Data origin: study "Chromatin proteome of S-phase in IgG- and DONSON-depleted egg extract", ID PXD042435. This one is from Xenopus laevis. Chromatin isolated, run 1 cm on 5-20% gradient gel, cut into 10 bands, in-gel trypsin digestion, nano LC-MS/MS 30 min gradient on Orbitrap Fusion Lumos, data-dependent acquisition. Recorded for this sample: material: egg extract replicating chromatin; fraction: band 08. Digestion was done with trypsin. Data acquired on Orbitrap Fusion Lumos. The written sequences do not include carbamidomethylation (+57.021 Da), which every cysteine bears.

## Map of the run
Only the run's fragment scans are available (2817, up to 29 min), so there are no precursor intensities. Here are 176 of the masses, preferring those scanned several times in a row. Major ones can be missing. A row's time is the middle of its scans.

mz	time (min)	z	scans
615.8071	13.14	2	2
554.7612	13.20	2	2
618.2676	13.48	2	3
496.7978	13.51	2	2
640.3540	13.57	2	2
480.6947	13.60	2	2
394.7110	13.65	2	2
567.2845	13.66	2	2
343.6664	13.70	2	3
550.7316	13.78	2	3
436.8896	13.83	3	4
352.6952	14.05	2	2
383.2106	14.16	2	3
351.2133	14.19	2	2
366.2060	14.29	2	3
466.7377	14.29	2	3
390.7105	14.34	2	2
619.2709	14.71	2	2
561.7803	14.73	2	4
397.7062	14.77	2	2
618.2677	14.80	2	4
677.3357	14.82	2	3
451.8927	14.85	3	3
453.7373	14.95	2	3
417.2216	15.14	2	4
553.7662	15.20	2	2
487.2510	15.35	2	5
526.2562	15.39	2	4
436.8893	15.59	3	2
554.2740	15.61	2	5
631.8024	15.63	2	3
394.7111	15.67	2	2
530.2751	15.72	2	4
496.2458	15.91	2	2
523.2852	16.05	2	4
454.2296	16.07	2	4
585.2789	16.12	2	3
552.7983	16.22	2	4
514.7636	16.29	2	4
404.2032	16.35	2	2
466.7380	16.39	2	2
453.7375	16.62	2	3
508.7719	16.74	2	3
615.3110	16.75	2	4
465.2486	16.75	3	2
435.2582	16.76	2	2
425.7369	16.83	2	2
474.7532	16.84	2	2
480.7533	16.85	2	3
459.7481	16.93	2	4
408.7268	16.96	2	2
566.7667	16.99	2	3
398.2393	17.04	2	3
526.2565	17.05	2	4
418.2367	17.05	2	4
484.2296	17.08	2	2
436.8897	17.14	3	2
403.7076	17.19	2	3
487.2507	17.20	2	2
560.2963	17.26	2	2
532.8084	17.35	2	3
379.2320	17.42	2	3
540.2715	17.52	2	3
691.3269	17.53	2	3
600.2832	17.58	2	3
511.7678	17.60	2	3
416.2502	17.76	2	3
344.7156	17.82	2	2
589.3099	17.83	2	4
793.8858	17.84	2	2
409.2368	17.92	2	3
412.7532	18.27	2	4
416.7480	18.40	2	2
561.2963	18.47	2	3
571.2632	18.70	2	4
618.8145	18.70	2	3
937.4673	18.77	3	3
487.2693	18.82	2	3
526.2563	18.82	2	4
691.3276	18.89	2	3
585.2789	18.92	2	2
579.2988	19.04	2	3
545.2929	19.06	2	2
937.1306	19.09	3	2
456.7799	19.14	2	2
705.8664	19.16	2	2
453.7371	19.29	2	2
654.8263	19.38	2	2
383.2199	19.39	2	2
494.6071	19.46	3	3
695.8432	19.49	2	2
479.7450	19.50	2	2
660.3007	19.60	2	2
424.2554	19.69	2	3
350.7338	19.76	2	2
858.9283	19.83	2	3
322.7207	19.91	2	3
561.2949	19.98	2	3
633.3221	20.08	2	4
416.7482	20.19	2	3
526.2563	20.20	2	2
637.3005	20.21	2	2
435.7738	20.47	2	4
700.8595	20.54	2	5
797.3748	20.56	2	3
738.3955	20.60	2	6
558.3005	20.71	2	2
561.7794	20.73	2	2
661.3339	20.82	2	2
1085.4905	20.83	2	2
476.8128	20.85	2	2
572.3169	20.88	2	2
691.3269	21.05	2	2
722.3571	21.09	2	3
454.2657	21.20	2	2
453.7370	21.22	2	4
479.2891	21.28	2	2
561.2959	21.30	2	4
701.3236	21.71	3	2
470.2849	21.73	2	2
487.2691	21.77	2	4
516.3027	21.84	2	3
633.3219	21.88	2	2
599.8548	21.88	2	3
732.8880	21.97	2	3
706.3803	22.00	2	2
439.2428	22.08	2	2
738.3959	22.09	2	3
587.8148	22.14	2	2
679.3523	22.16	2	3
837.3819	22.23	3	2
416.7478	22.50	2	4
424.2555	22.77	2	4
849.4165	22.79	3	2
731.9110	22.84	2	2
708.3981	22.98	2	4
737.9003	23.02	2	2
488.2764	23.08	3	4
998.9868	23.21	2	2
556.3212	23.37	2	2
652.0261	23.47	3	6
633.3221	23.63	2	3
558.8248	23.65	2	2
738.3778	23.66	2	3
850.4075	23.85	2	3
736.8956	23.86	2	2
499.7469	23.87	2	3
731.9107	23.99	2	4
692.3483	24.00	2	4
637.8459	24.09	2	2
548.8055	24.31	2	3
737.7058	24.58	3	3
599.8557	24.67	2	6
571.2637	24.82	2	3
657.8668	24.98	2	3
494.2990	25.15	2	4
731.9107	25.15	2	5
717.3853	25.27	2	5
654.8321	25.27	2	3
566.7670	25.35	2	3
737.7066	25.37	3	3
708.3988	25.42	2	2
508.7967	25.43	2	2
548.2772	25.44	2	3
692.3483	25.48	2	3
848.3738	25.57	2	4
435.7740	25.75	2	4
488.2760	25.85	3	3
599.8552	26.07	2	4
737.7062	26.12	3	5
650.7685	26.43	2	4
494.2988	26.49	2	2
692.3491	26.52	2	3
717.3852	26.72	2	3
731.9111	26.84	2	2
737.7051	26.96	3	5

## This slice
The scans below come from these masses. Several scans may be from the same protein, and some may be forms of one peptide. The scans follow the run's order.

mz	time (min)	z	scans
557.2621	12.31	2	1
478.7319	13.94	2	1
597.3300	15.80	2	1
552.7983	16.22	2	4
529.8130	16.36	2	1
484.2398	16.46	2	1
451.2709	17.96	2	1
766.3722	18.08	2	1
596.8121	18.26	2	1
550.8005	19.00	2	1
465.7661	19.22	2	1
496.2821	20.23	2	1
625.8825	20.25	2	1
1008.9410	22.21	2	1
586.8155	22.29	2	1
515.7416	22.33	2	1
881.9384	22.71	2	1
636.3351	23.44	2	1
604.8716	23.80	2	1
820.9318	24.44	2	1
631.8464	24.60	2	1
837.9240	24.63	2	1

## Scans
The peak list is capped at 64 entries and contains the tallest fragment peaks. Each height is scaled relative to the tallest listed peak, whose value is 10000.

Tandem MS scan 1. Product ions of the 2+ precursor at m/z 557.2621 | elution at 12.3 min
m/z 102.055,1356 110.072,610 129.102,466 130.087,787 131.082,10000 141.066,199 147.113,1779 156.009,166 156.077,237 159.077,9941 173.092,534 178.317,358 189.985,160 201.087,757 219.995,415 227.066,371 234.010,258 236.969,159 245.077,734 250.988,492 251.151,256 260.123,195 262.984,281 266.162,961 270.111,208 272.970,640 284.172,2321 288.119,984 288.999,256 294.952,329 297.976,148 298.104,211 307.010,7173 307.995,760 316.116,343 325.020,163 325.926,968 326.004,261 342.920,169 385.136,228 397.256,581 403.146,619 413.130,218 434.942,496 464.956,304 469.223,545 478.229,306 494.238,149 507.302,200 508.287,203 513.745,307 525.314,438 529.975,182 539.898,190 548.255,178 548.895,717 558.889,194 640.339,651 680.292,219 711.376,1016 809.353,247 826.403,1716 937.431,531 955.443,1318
Marked peaks: 147.113: y1+ +K, 284.172: y2+ +H, 397.256: y3+ +L, 525.314: y4+ +Q, 640.339: y5+ +D, 711.376: y6+ +A, 826.403: y7+ +D, 955.443: y8+ +E, 478.229: y8++, 513.745: y9++ +A, 159.077: b2+ +SA, 288.119: b3+ +E, 403.146: b4+ +D, 129.102: y1-H2O+, 130.087: y1-NH3+, 266.162: y2-H2O+, 507.302: y4-H2O+, 508.287: y4-NH3+, 937.431: y8-H2O+, 469.223: y8-H2O++, 141.066: b2-H2O+, 270.111: b3-H2O+, 385.136: b4-H2O+, 131.082: a2+, 260.123: a3+, 548.255: p-H2O++, 173.092: int AE-CO, 201.087: int AE, 227.066: int ED-H2O, 245.077: int ED, 251.151: int LH, 298.104: int AED-H2O, 316.116: int AED, 494.238: int DQLH, 102.055: immonium E, 110.072: immonium H
Peptide call: SAEDADQLHK, probability 0.99
Source protein: Nuclear pore complex protein Nup50 (nup50.L, A0A8J1MHF5)

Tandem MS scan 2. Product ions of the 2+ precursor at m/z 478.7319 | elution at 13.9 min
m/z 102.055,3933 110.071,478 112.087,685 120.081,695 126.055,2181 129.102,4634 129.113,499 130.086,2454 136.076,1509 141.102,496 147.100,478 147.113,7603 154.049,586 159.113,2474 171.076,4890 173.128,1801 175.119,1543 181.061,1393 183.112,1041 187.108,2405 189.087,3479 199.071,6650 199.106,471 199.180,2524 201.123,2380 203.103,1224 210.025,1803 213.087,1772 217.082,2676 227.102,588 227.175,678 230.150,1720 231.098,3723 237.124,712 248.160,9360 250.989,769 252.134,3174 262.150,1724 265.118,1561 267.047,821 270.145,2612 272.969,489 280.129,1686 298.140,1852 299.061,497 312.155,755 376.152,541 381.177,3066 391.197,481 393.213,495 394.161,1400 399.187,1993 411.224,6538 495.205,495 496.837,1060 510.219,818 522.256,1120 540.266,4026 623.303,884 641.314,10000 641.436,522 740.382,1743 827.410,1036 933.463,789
Marked peaks: 147.113: y1+ +K, 248.160: y2+ +T, 411.224: y3+ +Y, 540.266: y4+ +E, 641.314: y5+ +T, 740.382: y6+ +V, 827.410: y7+ +S, 217.082: b2+ +ES, 129.102: y1-H2O+, 130.086: y1-NH3+, 230.150: y2-H2O+, 393.213: y3-H2O+, 522.256: y4-H2O+, 623.303: y5-H2O+, 312.155: y5-H2O++, 199.071: b2-H2O+, 298.140: b3-H2O+, 399.187: b4-H2O+, 102.055: a1+, 189.087: a2+, 159.113: int SV-CO, 173.128: int VT-CO, 183.112: int VT-H2O, 187.108: int SV, 201.123: int VT, 203.103: int TE-CO, 213.087: int TE-H2O, 231.098: int TE, 237.124: int YT-CO, 265.118: int YT, 376.152: int TEY-H2O, 394.161: int TEY, 495.205: int TEYT, 136.076: immonium Y
Peptide call: ESVTEYTK, probability 0.99
Source protein: FA complementation group G S homeolog isoform X1 (fancg.S, A0A1L8HS68)

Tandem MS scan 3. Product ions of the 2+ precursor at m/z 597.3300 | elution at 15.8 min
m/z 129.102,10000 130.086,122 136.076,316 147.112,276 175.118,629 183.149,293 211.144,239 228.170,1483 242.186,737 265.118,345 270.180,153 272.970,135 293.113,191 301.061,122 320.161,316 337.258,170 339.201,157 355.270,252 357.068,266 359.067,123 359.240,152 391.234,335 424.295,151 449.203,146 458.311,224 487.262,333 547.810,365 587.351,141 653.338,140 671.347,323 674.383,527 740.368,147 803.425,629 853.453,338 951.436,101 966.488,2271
Marked peaks: 175.118: y1+ +R, 359.240: y3+ +AI, 458.311: y4+ +V, 587.351: y5+ +E, 674.383: y6+ +S, 803.425: y7+ +E, 966.488: y8+ +Y, 228.170: b2+ +VK, 391.234: b3+ +Y, 211.144: b2-NH3+, 136.076: immonium Y
Peptide call: VKYESEVAIR, probability 0.99
Source protein: Keratin, type I cytoskeletal 18-A (krt18-a, P08802) (or a close relative)

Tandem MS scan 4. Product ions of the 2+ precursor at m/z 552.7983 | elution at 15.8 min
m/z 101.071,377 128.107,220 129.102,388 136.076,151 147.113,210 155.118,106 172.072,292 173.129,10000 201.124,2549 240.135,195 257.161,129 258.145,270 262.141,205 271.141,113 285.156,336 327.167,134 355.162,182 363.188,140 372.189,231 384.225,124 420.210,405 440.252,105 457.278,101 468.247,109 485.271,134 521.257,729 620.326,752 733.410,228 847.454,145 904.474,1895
Marked peaks: 147.113: y1+ +K, 262.141: y2+ +D, 363.188: y3+ +T, 420.210: y4+ +G, 521.257: y5+ +T, 620.326: y6+ +V, 733.410: y7+ +I, 847.454: y8+ +N, 904.474: y9+ +G, 201.124: b2+ +TV, 258.145: b3+ +G, 372.189: b4+ +N, 485.271: b5+ +I, 129.102: y1-H2O+, 240.135: b3-H2O+, 355.162: b4-NH3+, 468.247: b5-NH3+, 173.129: a2+, 457.278: a5+, 172.072: int GN, 271.141: int VGN, 285.156: int GNI, 384.225: int VGNI
Peptide call: TVGNIVTGTDK, probability 0.99
Source protein: Importin subunit alpha-5 (kpna1, P52170) (or a close relative)

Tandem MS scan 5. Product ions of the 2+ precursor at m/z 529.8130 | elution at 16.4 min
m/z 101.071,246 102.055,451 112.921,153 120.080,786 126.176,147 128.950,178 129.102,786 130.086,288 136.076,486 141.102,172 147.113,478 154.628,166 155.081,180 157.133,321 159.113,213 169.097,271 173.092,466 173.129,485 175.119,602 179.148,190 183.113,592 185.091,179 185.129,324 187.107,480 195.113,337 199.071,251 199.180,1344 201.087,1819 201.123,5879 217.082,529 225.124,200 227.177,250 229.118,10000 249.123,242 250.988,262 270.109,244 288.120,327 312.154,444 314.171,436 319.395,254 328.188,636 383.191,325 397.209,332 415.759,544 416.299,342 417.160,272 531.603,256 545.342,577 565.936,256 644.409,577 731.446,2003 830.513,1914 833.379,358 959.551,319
Marked peaks: 147.113: y1+ +K, 416.299: y3+ +LR, 545.342: y4+ +E, 644.409: y5+ +V, 731.446: y6+ +S, 830.513: y7+ +V, 415.759: y7++, 959.551: y8+ +E, 229.118: b2+ +VE, 328.188: b3+ +V, 129.102: y1-H2O+, 130.086: y1-NH3+, 397.209: b4-H2O+, 201.123: a2+, 159.113: int VS-CO, 169.097: int VS-H2O, 187.107: int VS, 102.055: immonium E
Peptide call: VEVSVELRK, probability 0.99
Source protein: Importin subunit alpha-5 (kpna1, P52170) (or a close relative)

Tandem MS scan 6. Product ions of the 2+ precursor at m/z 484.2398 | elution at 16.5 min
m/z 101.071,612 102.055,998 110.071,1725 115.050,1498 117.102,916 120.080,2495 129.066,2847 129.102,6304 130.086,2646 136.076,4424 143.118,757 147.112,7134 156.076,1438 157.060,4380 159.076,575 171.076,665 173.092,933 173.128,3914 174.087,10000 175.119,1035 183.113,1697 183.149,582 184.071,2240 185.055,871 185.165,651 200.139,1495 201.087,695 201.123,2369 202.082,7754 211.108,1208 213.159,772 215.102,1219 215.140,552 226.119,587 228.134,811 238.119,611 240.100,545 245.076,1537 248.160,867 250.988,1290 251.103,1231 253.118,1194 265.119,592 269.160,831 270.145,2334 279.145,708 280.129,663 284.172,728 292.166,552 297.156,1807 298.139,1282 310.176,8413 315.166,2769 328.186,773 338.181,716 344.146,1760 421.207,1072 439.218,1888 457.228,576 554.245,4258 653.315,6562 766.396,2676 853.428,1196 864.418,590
Marked peaks: 147.112: y1+ +K, 310.176: y2+ +Y, 439.218: y3+ +E, 554.245: y4+ +D, 653.315: y5+ +V, 766.396: y6+ +L, 853.428: y7+ +S, 202.082: b2+ +NS, 315.166: b3+ +L, 129.102: y1-H2O+, 130.086: y1-NH3+, 292.166: y2-H2O+, 421.207: y3-H2O+, 184.071: b2-H2O+, 185.055: b2-NH3+, 297.156: b3-H2O+, 298.139: b3-NH3+, 174.087: a2+, 173.128: int SL-CO, 183.113: int SL-H2O, 185.165: int LV-CO, 201.123: int SL, 213.159: int LV, 215.102: int VD, 245.076: int DE, 328.186: int LVD, 344.146: int VDE, 457.228: int LVDE, 102.055: immonium E, 136.076: immonium Y
Peptide call: NSLVDEYK, probability 0.99
Source protein: Guanylate-binding protein 1-like (LOC108695919, A0A8J1L7R1)

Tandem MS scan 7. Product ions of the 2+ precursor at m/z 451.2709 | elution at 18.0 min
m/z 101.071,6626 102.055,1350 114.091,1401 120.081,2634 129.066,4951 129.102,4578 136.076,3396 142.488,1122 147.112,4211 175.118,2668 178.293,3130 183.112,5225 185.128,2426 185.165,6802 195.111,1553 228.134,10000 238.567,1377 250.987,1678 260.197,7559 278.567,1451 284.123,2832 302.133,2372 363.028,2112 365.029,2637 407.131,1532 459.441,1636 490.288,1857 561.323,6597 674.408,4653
Marked peaks: 147.112: y1+ +K, 260.197: y2+ +L, 490.288: y4+ +TE, 561.323: y5+ +A, 674.408: y6+ +I, 129.066: b2+ +GA, 228.134: b3+ +V, 129.102: y1-H2O+, 101.071: a2+, 185.128: int IA, 284.123: int ATE-H2O, 302.133: int ATE, 102.055: immonium E
Peptide call: GAVIATELK, probability 0.95
Source protein: Eukaryotic translation initiation factor 3 subunit D (eif3d, Q7ZTM9)

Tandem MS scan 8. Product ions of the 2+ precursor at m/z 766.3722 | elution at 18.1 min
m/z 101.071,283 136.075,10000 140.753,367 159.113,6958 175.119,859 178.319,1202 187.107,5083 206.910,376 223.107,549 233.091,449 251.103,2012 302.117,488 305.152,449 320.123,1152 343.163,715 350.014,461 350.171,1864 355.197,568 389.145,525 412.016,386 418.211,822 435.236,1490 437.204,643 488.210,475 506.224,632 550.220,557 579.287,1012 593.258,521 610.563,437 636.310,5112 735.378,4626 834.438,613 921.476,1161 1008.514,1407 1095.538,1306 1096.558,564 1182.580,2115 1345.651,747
Marked peaks: 175.119: y1+ +R, 435.236: y3+ +PY, 579.287: y5+ +GS, 636.310: y6+ +G, 735.378: y7+ +V, 834.438: y8+ +V, 921.476: y9+ +S, 1008.514: y10+ +S, 1095.538: y11+ +S, 1182.580: y12+ +S, 1345.651: y13+ +Y, 187.107: b2+ +SV, 350.171: b3+ +Y, 437.204: b4+ +S, 418.211: y3-NH3+, 506.224: b5-H2O+, 593.258: b6-H2O+, 159.113: a2+, 223.107: int YS-CO, 233.091: int YS-H2O, 251.103: int YS, 136.075: immonium Y
Peptide call: SVYSSSSVVGGSPYR, probability 0.99
Source protein: Keratin, type I cytoskeletal 18-A (krt18-a, P08802) (or a close relative)

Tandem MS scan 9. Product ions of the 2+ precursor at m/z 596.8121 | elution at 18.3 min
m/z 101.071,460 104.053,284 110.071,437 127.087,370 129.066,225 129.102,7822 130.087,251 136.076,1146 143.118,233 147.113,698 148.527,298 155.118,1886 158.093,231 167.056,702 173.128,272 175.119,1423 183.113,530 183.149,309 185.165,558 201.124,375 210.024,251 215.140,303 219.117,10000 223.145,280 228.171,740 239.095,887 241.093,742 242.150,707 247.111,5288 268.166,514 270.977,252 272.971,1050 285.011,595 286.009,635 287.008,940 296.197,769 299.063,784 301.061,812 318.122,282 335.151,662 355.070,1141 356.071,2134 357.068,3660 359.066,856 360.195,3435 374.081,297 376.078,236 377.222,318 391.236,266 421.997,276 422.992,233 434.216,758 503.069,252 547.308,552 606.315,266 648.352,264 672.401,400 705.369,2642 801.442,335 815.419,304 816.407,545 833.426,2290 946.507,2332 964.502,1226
Marked peaks: 175.119: y1+ +R, 335.151: y2+ +C, 434.216: y3+ +V, 547.308: y4+ +I, 648.352: y5+ +T, 705.369: y6+ +G, 833.426: y7+ +Q, 946.507: y8+ +L, 247.111: b2+ +M(+15.99)V, 360.195: b3+ +L, 158.093: y1-NH3+, 318.122: y2-NH3+, 815.419: y7-H2O+, 816.407: y7-NH3+, 183.113: b2-CH4SO+, 296.197: b3-CH4SO+, 219.117: a2+, 215.140: int TI, 242.150: int LQ, 101.071: immonium Q, 104.053: immonium M
Peptide call: M(+15.99)VLQGTIVCR, probability 0.99
Source protein: RecQ-mediated genome instability protein 1 (rmi1, Q6DDH2)

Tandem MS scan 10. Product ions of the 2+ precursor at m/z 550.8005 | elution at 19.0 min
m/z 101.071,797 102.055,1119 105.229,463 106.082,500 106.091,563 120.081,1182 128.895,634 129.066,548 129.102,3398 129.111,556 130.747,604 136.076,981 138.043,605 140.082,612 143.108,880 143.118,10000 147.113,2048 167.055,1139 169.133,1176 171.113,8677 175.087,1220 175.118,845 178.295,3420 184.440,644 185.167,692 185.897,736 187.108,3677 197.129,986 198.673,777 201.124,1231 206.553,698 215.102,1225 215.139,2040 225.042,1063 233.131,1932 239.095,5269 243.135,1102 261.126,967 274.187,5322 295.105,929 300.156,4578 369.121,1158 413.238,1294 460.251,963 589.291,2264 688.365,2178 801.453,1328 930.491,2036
Marked peaks: 175.118: y1+ +R, 274.187: y2+ +V, 460.251: y4+ +AD, 589.291: y5+ +E, 688.365: y6+ +V, 801.453: y7+ +I, 930.491: y8+ +E, 171.113: b2+ +AV, 300.156: b3+ +E, 413.238: b4+ +I, 143.118: a2+, 187.108: int DV-CO, 215.102: int DV, 215.139: int EI-CO, 243.135: int EI, 102.055: immonium E
Peptide call: AVEIVEADVR, probability 0.99
Source protein: Cell division control protein (XELAEV_18043144mg, A0A974H230)

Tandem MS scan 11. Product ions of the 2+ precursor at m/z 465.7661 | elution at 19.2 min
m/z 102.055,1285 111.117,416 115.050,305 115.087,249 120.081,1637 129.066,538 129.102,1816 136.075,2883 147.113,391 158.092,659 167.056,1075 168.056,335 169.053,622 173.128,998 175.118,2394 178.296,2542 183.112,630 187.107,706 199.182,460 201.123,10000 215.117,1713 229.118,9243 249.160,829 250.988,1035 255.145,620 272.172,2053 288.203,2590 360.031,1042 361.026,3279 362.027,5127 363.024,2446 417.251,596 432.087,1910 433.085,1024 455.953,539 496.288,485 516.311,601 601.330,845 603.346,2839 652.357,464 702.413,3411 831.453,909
Relative to scan 5, the neutral mass is about 128.09 Da lighter. The peaks in common include scan 5's b2+. Shifted by that mass: scan 5's y3+ to 288.203 (y2+ here), y5+ to 516.311 (y4+ here), y6+ to 603.346 (y5+ here), y7+ to 702.413 (y6+ here), y8+ to 831.453 (y7+ here).
Marked peaks: 175.118: y1+ +R, 288.203: y2+ +L, 516.311: y4+ +VE, 603.346: y5+ +S, 702.413: y6+ +V, 831.453: y7+ +E, 229.118: b2+ +VE, 158.092: y1-NH3+, 201.123: a2+, 187.107: int VS, 102.055: immonium E
Peptide call: VEVSVELR, probability 0.99
Source protein: Importin subunit alpha-5 (kpna1, P52170) (or a close relative)

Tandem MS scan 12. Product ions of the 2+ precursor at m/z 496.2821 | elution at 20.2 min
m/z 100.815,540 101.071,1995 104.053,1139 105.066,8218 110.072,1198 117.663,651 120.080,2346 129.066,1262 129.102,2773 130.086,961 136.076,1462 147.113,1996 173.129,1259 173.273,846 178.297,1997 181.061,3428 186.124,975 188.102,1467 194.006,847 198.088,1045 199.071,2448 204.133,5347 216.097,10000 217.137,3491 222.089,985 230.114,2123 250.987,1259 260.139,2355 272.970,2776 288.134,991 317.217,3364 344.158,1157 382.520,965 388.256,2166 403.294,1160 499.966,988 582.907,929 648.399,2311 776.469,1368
Marked peaks: 147.113: y1+ +K, 204.133: y2+ +G, 317.217: y3+ +L, 388.256: y4+ +A, 648.399: y6+ +FL, 776.469: y7+ +Q, 216.097: b2+ +SQ, 344.158: b3+ +Q, 129.102: y1-H2O+, 130.086: y1-NH3+, 186.124: y2-H2O+, 198.088: b2-H2O+, 199.071: b2-NH3+, 188.102: a2+, 101.071: immonium Q, 120.080: immonium F
Peptide call: SQQFLALGK, probability 0.99
Source protein: FA complementation group G S homeolog isoform X1 (fancg.S, A0A1L8HS68)

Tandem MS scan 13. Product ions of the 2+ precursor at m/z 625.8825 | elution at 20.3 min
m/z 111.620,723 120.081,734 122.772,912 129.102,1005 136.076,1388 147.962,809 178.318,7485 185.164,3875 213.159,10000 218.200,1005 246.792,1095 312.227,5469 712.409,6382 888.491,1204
Marked peaks: 712.409: y6+, 213.159: b2+ +VL, 312.227: b3+ +V, 185.164: a2+
Peptide call: VLVVQPAQQLR, probability 0.90
Source protein: a variant or close relative of FA complementation group G S homeolog isoform X1 (fancg.S, A0A1L8HS68)

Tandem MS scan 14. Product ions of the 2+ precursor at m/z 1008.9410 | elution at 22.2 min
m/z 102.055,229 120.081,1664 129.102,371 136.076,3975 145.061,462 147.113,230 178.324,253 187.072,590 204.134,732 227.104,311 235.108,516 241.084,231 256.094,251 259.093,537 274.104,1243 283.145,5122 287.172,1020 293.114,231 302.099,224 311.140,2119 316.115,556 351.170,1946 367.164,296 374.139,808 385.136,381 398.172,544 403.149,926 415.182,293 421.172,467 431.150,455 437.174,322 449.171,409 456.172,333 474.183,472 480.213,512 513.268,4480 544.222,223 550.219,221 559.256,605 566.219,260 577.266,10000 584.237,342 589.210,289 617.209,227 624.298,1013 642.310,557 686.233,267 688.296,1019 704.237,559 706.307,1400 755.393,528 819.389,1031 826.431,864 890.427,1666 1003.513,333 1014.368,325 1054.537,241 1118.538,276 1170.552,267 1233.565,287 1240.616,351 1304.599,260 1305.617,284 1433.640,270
Marked peaks: 147.113: y1+ +K, 204.134: y2+ +G, 351.170: y3+ +M(+15.99), 480.213: y4+ +E, 577.266: y5+ +P, 706.307: y6+ +E, 819.389: y7+ +L, 890.427: y8+ +A, 1003.513: y9+ +I, 1118.538: y10+ +D, 1233.565: y11+ +D, 1304.599: y12+ +A, 1433.640: y13+ +E, 311.140: b2+ +YF, 398.172: b3+ +S, 584.237: b5+ +GE, 1014.368: b9+, 129.102: y1-H2O+, 287.172: y3-CH4SO+, 513.268: y5-CH4SO+, 559.256: y5-H2O+, 642.310: y6-CH4SO+, 688.296: y6-H2O+, 755.393: y7-CH4SO+, 826.431: y8-CH4SO+, 1054.537: y10-CH4SO+, 566.219: b5-H2O+, 283.145: a2+, 145.061: int SG, 187.072: int GE, 227.104: int EP, 235.108: int FS, 241.084: int EE-H2O, 256.094: int SGE-H2O, 259.093: int EE, 274.104: int SGE, 302.099: int ADD, 316.115: int GEE, 374.139: int PEM(+15.99), 403.149: int SGEE, 415.182: int ADDI, 421.172: int FSGE, 102.055: immonium E, 120.081: immonium F, 136.076: immonium Y
Peptide call: YFSGEEADDIALEPEM(+15.99)GK, probability 0.99
Source protein: Importin subunit alpha-5 (kpna1, P52170)

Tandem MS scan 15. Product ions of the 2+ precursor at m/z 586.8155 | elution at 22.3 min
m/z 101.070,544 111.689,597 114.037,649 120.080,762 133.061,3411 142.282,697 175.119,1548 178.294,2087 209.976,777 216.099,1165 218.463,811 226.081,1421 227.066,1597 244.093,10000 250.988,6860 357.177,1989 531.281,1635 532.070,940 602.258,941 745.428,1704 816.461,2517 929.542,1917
Marked peaks: 175.119: y1+ +R, 745.428: y6+, 816.461: y7+ +A, 929.542: y8+ +I, 244.093: b2+ +DQ, 357.177: b3+ +I, 226.081: b2-H2O+, 227.066: b2-NH3+, 216.099: a2+, 101.070: immonium Q
Peptide call: DQIATILQDR, probability 0.90
Source protein: Cell division control protein (XELAEV_18043144mg, A0A974H230)

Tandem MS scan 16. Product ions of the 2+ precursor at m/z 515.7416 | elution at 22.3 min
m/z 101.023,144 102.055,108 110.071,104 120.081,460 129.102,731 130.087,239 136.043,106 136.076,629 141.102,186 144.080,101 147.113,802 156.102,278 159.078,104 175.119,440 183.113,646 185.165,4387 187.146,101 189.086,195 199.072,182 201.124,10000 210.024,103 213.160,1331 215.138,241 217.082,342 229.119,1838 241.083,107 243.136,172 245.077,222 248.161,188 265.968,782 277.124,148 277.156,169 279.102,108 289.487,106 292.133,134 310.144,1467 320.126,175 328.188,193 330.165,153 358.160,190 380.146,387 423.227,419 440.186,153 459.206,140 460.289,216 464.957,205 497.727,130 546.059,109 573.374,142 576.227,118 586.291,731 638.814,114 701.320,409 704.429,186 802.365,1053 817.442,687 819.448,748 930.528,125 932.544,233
Marked peaks: no ion series assigned
Peptide call: unknown
Part of the spectrum fits: VLDELTLAR (2+), giving 175.119: y1+, 213.160: b2+, 328.188: b3+, 460.289: y4+, 573.374: y5+, 817.442: y7+, 930.528: y8+

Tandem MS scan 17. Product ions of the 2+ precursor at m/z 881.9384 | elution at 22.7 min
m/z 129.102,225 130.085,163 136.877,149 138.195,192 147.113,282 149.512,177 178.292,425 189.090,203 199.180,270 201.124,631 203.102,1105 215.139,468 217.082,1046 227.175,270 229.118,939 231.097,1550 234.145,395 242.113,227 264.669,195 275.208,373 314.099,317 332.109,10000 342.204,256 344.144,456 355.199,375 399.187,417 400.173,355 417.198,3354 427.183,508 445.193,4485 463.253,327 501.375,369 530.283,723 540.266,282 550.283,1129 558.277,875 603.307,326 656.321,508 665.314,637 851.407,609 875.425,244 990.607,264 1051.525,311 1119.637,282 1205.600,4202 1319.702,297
Marked peaks: 147.113: y1+ +K, 234.145: y2+ +S, 463.253: y4+ +TQ, 550.283: y5+ +S, 665.314: y6+ +D, 851.407: y8+ +SV, 1051.525: y10+ +SL, 1205.600: y12+ +PG, 603.307: y12++, 217.082: b2+ +TD, 332.109: b3+ +D, 445.193: b4+ +L, 558.277: b5+ +I, 129.102: y1-H2O+, 130.085: y1-NH3+, 314.099: b3-H2O+, 427.183: b4-H2O+, 540.266: b5-H2O+, 189.090: a2+, 417.198: a4+, 530.283: a5+, 199.180: int LI-CO, 201.124: int SL, 227.175: int LI, 229.118: int DL, 242.113: int PGS, 342.204: int DLI, 344.144: int DDL, 355.199: int IPGS
Peptide call: TDDLIPGSLSVDSTQSK, probability 0.99
Source protein: FA complementation group G S homeolog isoform X1 (fancg.S, A0A1L8HS68)

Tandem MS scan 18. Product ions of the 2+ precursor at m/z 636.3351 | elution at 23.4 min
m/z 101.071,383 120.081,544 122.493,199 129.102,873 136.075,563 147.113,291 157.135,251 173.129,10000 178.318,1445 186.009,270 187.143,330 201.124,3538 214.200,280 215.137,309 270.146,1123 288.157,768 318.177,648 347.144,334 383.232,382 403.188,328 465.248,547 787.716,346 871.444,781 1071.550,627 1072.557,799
Marked peaks: 147.113: y1+ +K, 318.177: y3+ +GN, 465.248: y4+ +F, 1071.550: y10+, 201.124: b2+ +TV, 288.157: b3+ +S, 129.102: y1-H2O+, 270.146: b3-H2O+, 383.232: b4-H2O+, 173.129: a2+, 120.081: immonium F, 1072.557: y10+ isotope
Peptide call: TVSIATFSFGNK, probability 0.99
Source protein: Nuclear pore complex protein Nup50 (nup50.L, A0A8J1MHF5)

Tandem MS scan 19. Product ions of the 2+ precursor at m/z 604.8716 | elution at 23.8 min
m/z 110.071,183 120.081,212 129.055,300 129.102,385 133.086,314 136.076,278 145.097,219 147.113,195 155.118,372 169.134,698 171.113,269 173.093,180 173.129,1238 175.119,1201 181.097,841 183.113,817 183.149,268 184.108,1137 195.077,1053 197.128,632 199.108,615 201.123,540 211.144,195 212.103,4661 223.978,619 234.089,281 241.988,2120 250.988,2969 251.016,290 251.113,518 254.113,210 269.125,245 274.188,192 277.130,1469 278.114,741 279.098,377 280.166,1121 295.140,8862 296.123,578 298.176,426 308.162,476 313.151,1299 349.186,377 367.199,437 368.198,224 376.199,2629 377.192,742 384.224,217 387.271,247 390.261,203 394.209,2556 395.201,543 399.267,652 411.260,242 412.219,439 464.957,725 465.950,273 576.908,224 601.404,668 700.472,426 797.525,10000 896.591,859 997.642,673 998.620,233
Marked peaks: 175.119: y1+ +R, 274.188: y2+ +V, 387.271: y3+ +L, 601.404: y5+ +TL, 700.472: y6+ +V, 797.525: y7+ +P, 399.267: y7++, 896.591: y8+ +V, 997.642: y9+ +T, 212.103: b2+ +NP, 313.151: b3+ +T, 412.219: b4+ +V, 390.261: y7-H2O++, 195.077: b2-NH3+, 295.140: b3-H2O+, 296.123: b3-NH3+, 394.209: b4-H2O+, 184.108: a2+, 384.224: a4+, 169.134: int VP-CO, 171.113: int PT-CO, 173.129: int TV-CO, 181.097: int PT-H2O, 183.113: int TV-H2O, 197.128: int VP, 199.108: int PT, 201.123: int TV, 280.166: int PTV-H2O, 298.176: int PTV, 411.260: int PVTL
Peptide call: NPTVPVTLLVR, probability 0.99
Source protein: Nuclear pore complex protein Nup50 (nup50.L, A0A8J1MHF5)

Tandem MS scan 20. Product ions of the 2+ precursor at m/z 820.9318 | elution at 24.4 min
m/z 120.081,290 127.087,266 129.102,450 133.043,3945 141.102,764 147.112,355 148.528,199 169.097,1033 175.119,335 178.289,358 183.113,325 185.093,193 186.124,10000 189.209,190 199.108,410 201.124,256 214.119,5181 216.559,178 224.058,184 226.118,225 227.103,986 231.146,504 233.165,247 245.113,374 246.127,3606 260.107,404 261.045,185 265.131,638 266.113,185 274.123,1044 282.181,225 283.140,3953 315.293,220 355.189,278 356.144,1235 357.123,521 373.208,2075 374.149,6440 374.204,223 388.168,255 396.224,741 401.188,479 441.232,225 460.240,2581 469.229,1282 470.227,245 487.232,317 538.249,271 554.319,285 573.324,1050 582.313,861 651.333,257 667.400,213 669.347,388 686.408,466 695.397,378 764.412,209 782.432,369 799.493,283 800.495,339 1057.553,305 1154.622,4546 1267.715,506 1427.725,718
Marked peaks: 147.112: y1+ +K, 373.208: y3+ +PE, 460.240: y4+ +S, 573.324: y5+ +L, 686.408: y6+ +I, 799.493: y7+ +L, 1154.622: y10+ +PEE, 1267.715: y11+ +L, 214.119: b2+ +NV, 374.149: b3+ +C, 487.232: b4+ +L, 129.102: y1-H2O+, 357.123: b3-NH3+, 186.124: a2+, 183.113: int LS-H2O, 185.093: int SP, 199.108: int PE-CO, 201.124: int LS, 227.103: int PE, 246.127: int CL-CO, 260.107: int VC, 274.123: int CL, 356.144: int PEE, 469.229: int LPEE, 582.313: int PEELI, 695.397: int PEELIL, 133.043: immonium C(cam)
Peptide call: NVCLPEELILSPEK, probability 0.99
Source protein: Importin subunit alpha-5 (kpna1, P52170)

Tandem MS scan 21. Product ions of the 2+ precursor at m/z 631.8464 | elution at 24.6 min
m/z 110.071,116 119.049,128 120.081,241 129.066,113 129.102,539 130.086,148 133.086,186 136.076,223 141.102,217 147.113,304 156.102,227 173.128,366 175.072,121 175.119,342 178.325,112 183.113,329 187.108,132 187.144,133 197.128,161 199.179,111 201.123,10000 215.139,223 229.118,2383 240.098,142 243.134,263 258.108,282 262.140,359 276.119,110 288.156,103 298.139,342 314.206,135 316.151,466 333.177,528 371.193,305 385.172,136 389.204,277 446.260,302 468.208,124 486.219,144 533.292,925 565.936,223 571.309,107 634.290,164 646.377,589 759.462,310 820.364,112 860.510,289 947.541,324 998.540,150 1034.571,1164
Marked peaks: 147.113: y1+ +K, 262.140: y2+ +D, 333.177: y3+ +A, 446.260: y4+ +L, 533.292: y5+ +S, 646.377: y6+ +I, 759.462: y7+ +L, 860.510: y8+ +T, 947.541: y9+ +S, 1034.571: y10+ +S, 229.118: b2+ +DI, 316.151: b3+ +S, 129.102: y1-H2O+, 130.086: y1-NH3+, 298.139: b3-H2O+, 385.172: b4-H2O+, 486.219: b5-H2O+, 201.123: a2+, 288.156: a3+, 175.072: int SS, 187.144: int TL-CO, 197.128: int TL-H2O, 215.139: int TL, 258.108: int SST-H2O, 276.119: int SST, 314.206: int LIS, 389.204: int ISST
Peptide call: DISSTLISLADK, probability 0.99
Source protein: Metastasis associated 1 S homeolog isoform X1 (mta1.S, A0A8J1LLV2)

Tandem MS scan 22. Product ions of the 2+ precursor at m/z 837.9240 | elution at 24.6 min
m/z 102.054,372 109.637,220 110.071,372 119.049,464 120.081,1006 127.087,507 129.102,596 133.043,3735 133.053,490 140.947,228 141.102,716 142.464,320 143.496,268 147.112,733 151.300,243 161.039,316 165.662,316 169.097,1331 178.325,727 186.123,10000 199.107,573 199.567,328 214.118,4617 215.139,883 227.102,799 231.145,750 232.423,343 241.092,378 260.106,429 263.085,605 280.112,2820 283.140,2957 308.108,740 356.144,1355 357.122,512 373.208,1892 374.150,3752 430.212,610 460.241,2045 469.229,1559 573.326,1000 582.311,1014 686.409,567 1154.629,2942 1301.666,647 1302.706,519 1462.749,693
Marked peaks: 147.112: y1+ +K, 373.208: y3+ +PE, 460.241: y4+ +S, 573.326: y5+ +L, 686.409: y6+ +I, 1154.629: y10+, 214.118: b2+ +NV, 374.150: b3+ +C, 129.102: y1-H2O+, 357.122: b3-NH3+, 186.123: a2+, 199.107: int PE-CO, 227.102: int PE, 260.106: int VC, 280.112: int CF-CO, 308.108: int CF, 356.144: int PEE, 469.229: int PEEL, 582.311: int PEELI, 102.054: immonium E, 120.081: immonium F, 133.043: immonium C(cam)
Peptide call: NVCFPEELILSPEK, probability 0.99
Source protein: Importin subunit alpha-1 (kpna2, P52171)

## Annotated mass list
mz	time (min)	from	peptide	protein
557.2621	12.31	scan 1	SAEDADQLHK	nup50.L
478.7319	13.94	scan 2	ESVTEYTK	fancg.S
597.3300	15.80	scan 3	VKYESEVAIR	krt18-a (or a close relative)
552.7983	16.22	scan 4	TVGNIVTGTDK	kpna1 (or a close relative)
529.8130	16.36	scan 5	VEVSVELRK	kpna1 (or a close relative)
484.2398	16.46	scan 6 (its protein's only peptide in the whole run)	NSLVDEYK	Guanylate-binding protein 1-like (A0A8J1L7R1) (rests on one peptide)
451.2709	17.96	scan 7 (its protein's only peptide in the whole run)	GAVIATELK	eif3d (rests on one peptide)
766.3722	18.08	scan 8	SVYSSSSVVGGSPYR	krt18-a (or a close relative)
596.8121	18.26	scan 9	M(+15.99)VLQGTIVCR	rmi1
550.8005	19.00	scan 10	AVEIVEADVR	Cell division control protein (A0A974H230)
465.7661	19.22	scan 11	VEVSVELR	kpna1 (or a close relative)
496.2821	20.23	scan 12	SQQFLALGK	fancg.S
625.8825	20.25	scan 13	VLVVQPAQQLR	a variant or close relative of fancg.S
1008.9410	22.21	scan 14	YFSGEEADDIALEPEM(+15.99)GK	kpna1
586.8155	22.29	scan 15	DQIATILQDR	Cell division control protein (A0A974H230)
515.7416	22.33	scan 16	unassigned	-
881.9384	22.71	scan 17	TDDLIPGSLSVDSTQSK	fancg.S
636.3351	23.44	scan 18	TVSIATFSFGNK	nup50.L
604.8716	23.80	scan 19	NPTVPVTLLVR	nup50.L
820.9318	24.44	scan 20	NVCLPEELILSPEK	kpna1
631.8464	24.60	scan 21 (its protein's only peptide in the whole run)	DISSTLISLADK	mta1.S (rests on one peptide)
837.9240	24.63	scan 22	NVCFPEELILSPEK	kpna2

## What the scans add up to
- Scans 1, 18 and 19: 3 peptides of Nuclear pore complex protein Nup50 (nup50.L, A0A8J1MHF5). These scans cover residues 221-232, 414-424 and 427-436 of its 444 residues.
- Scans 2, 12, 13 and 17: 4 peptides of FA complementation group G S homeolog isoform X1 (fancg.S, A0A1L8HS68) or of its close relatives.
- Scans 3 and 8: 2 peptides of Keratin, type I cytoskeletal 18-A (krt18-a, P08802). These scans cover residues 6-20 and 164-173 of its 428 residues.
- Scans 4, 5, 11, 14 and 20: 5 peptides of Importin subunit alpha-5 (kpna1, P52170). These scans cover residues 29-37, 49-62, 309-319 and 488-505 of its 522 residues. 3 of the peptides could also come from a close relative.
- Scans 10 and 15: 2 peptides of Cell division control protein (XELAEV_18043144mg, A0A974H230). These scans cover residues 432-441 and 480-489 of its 645 residues.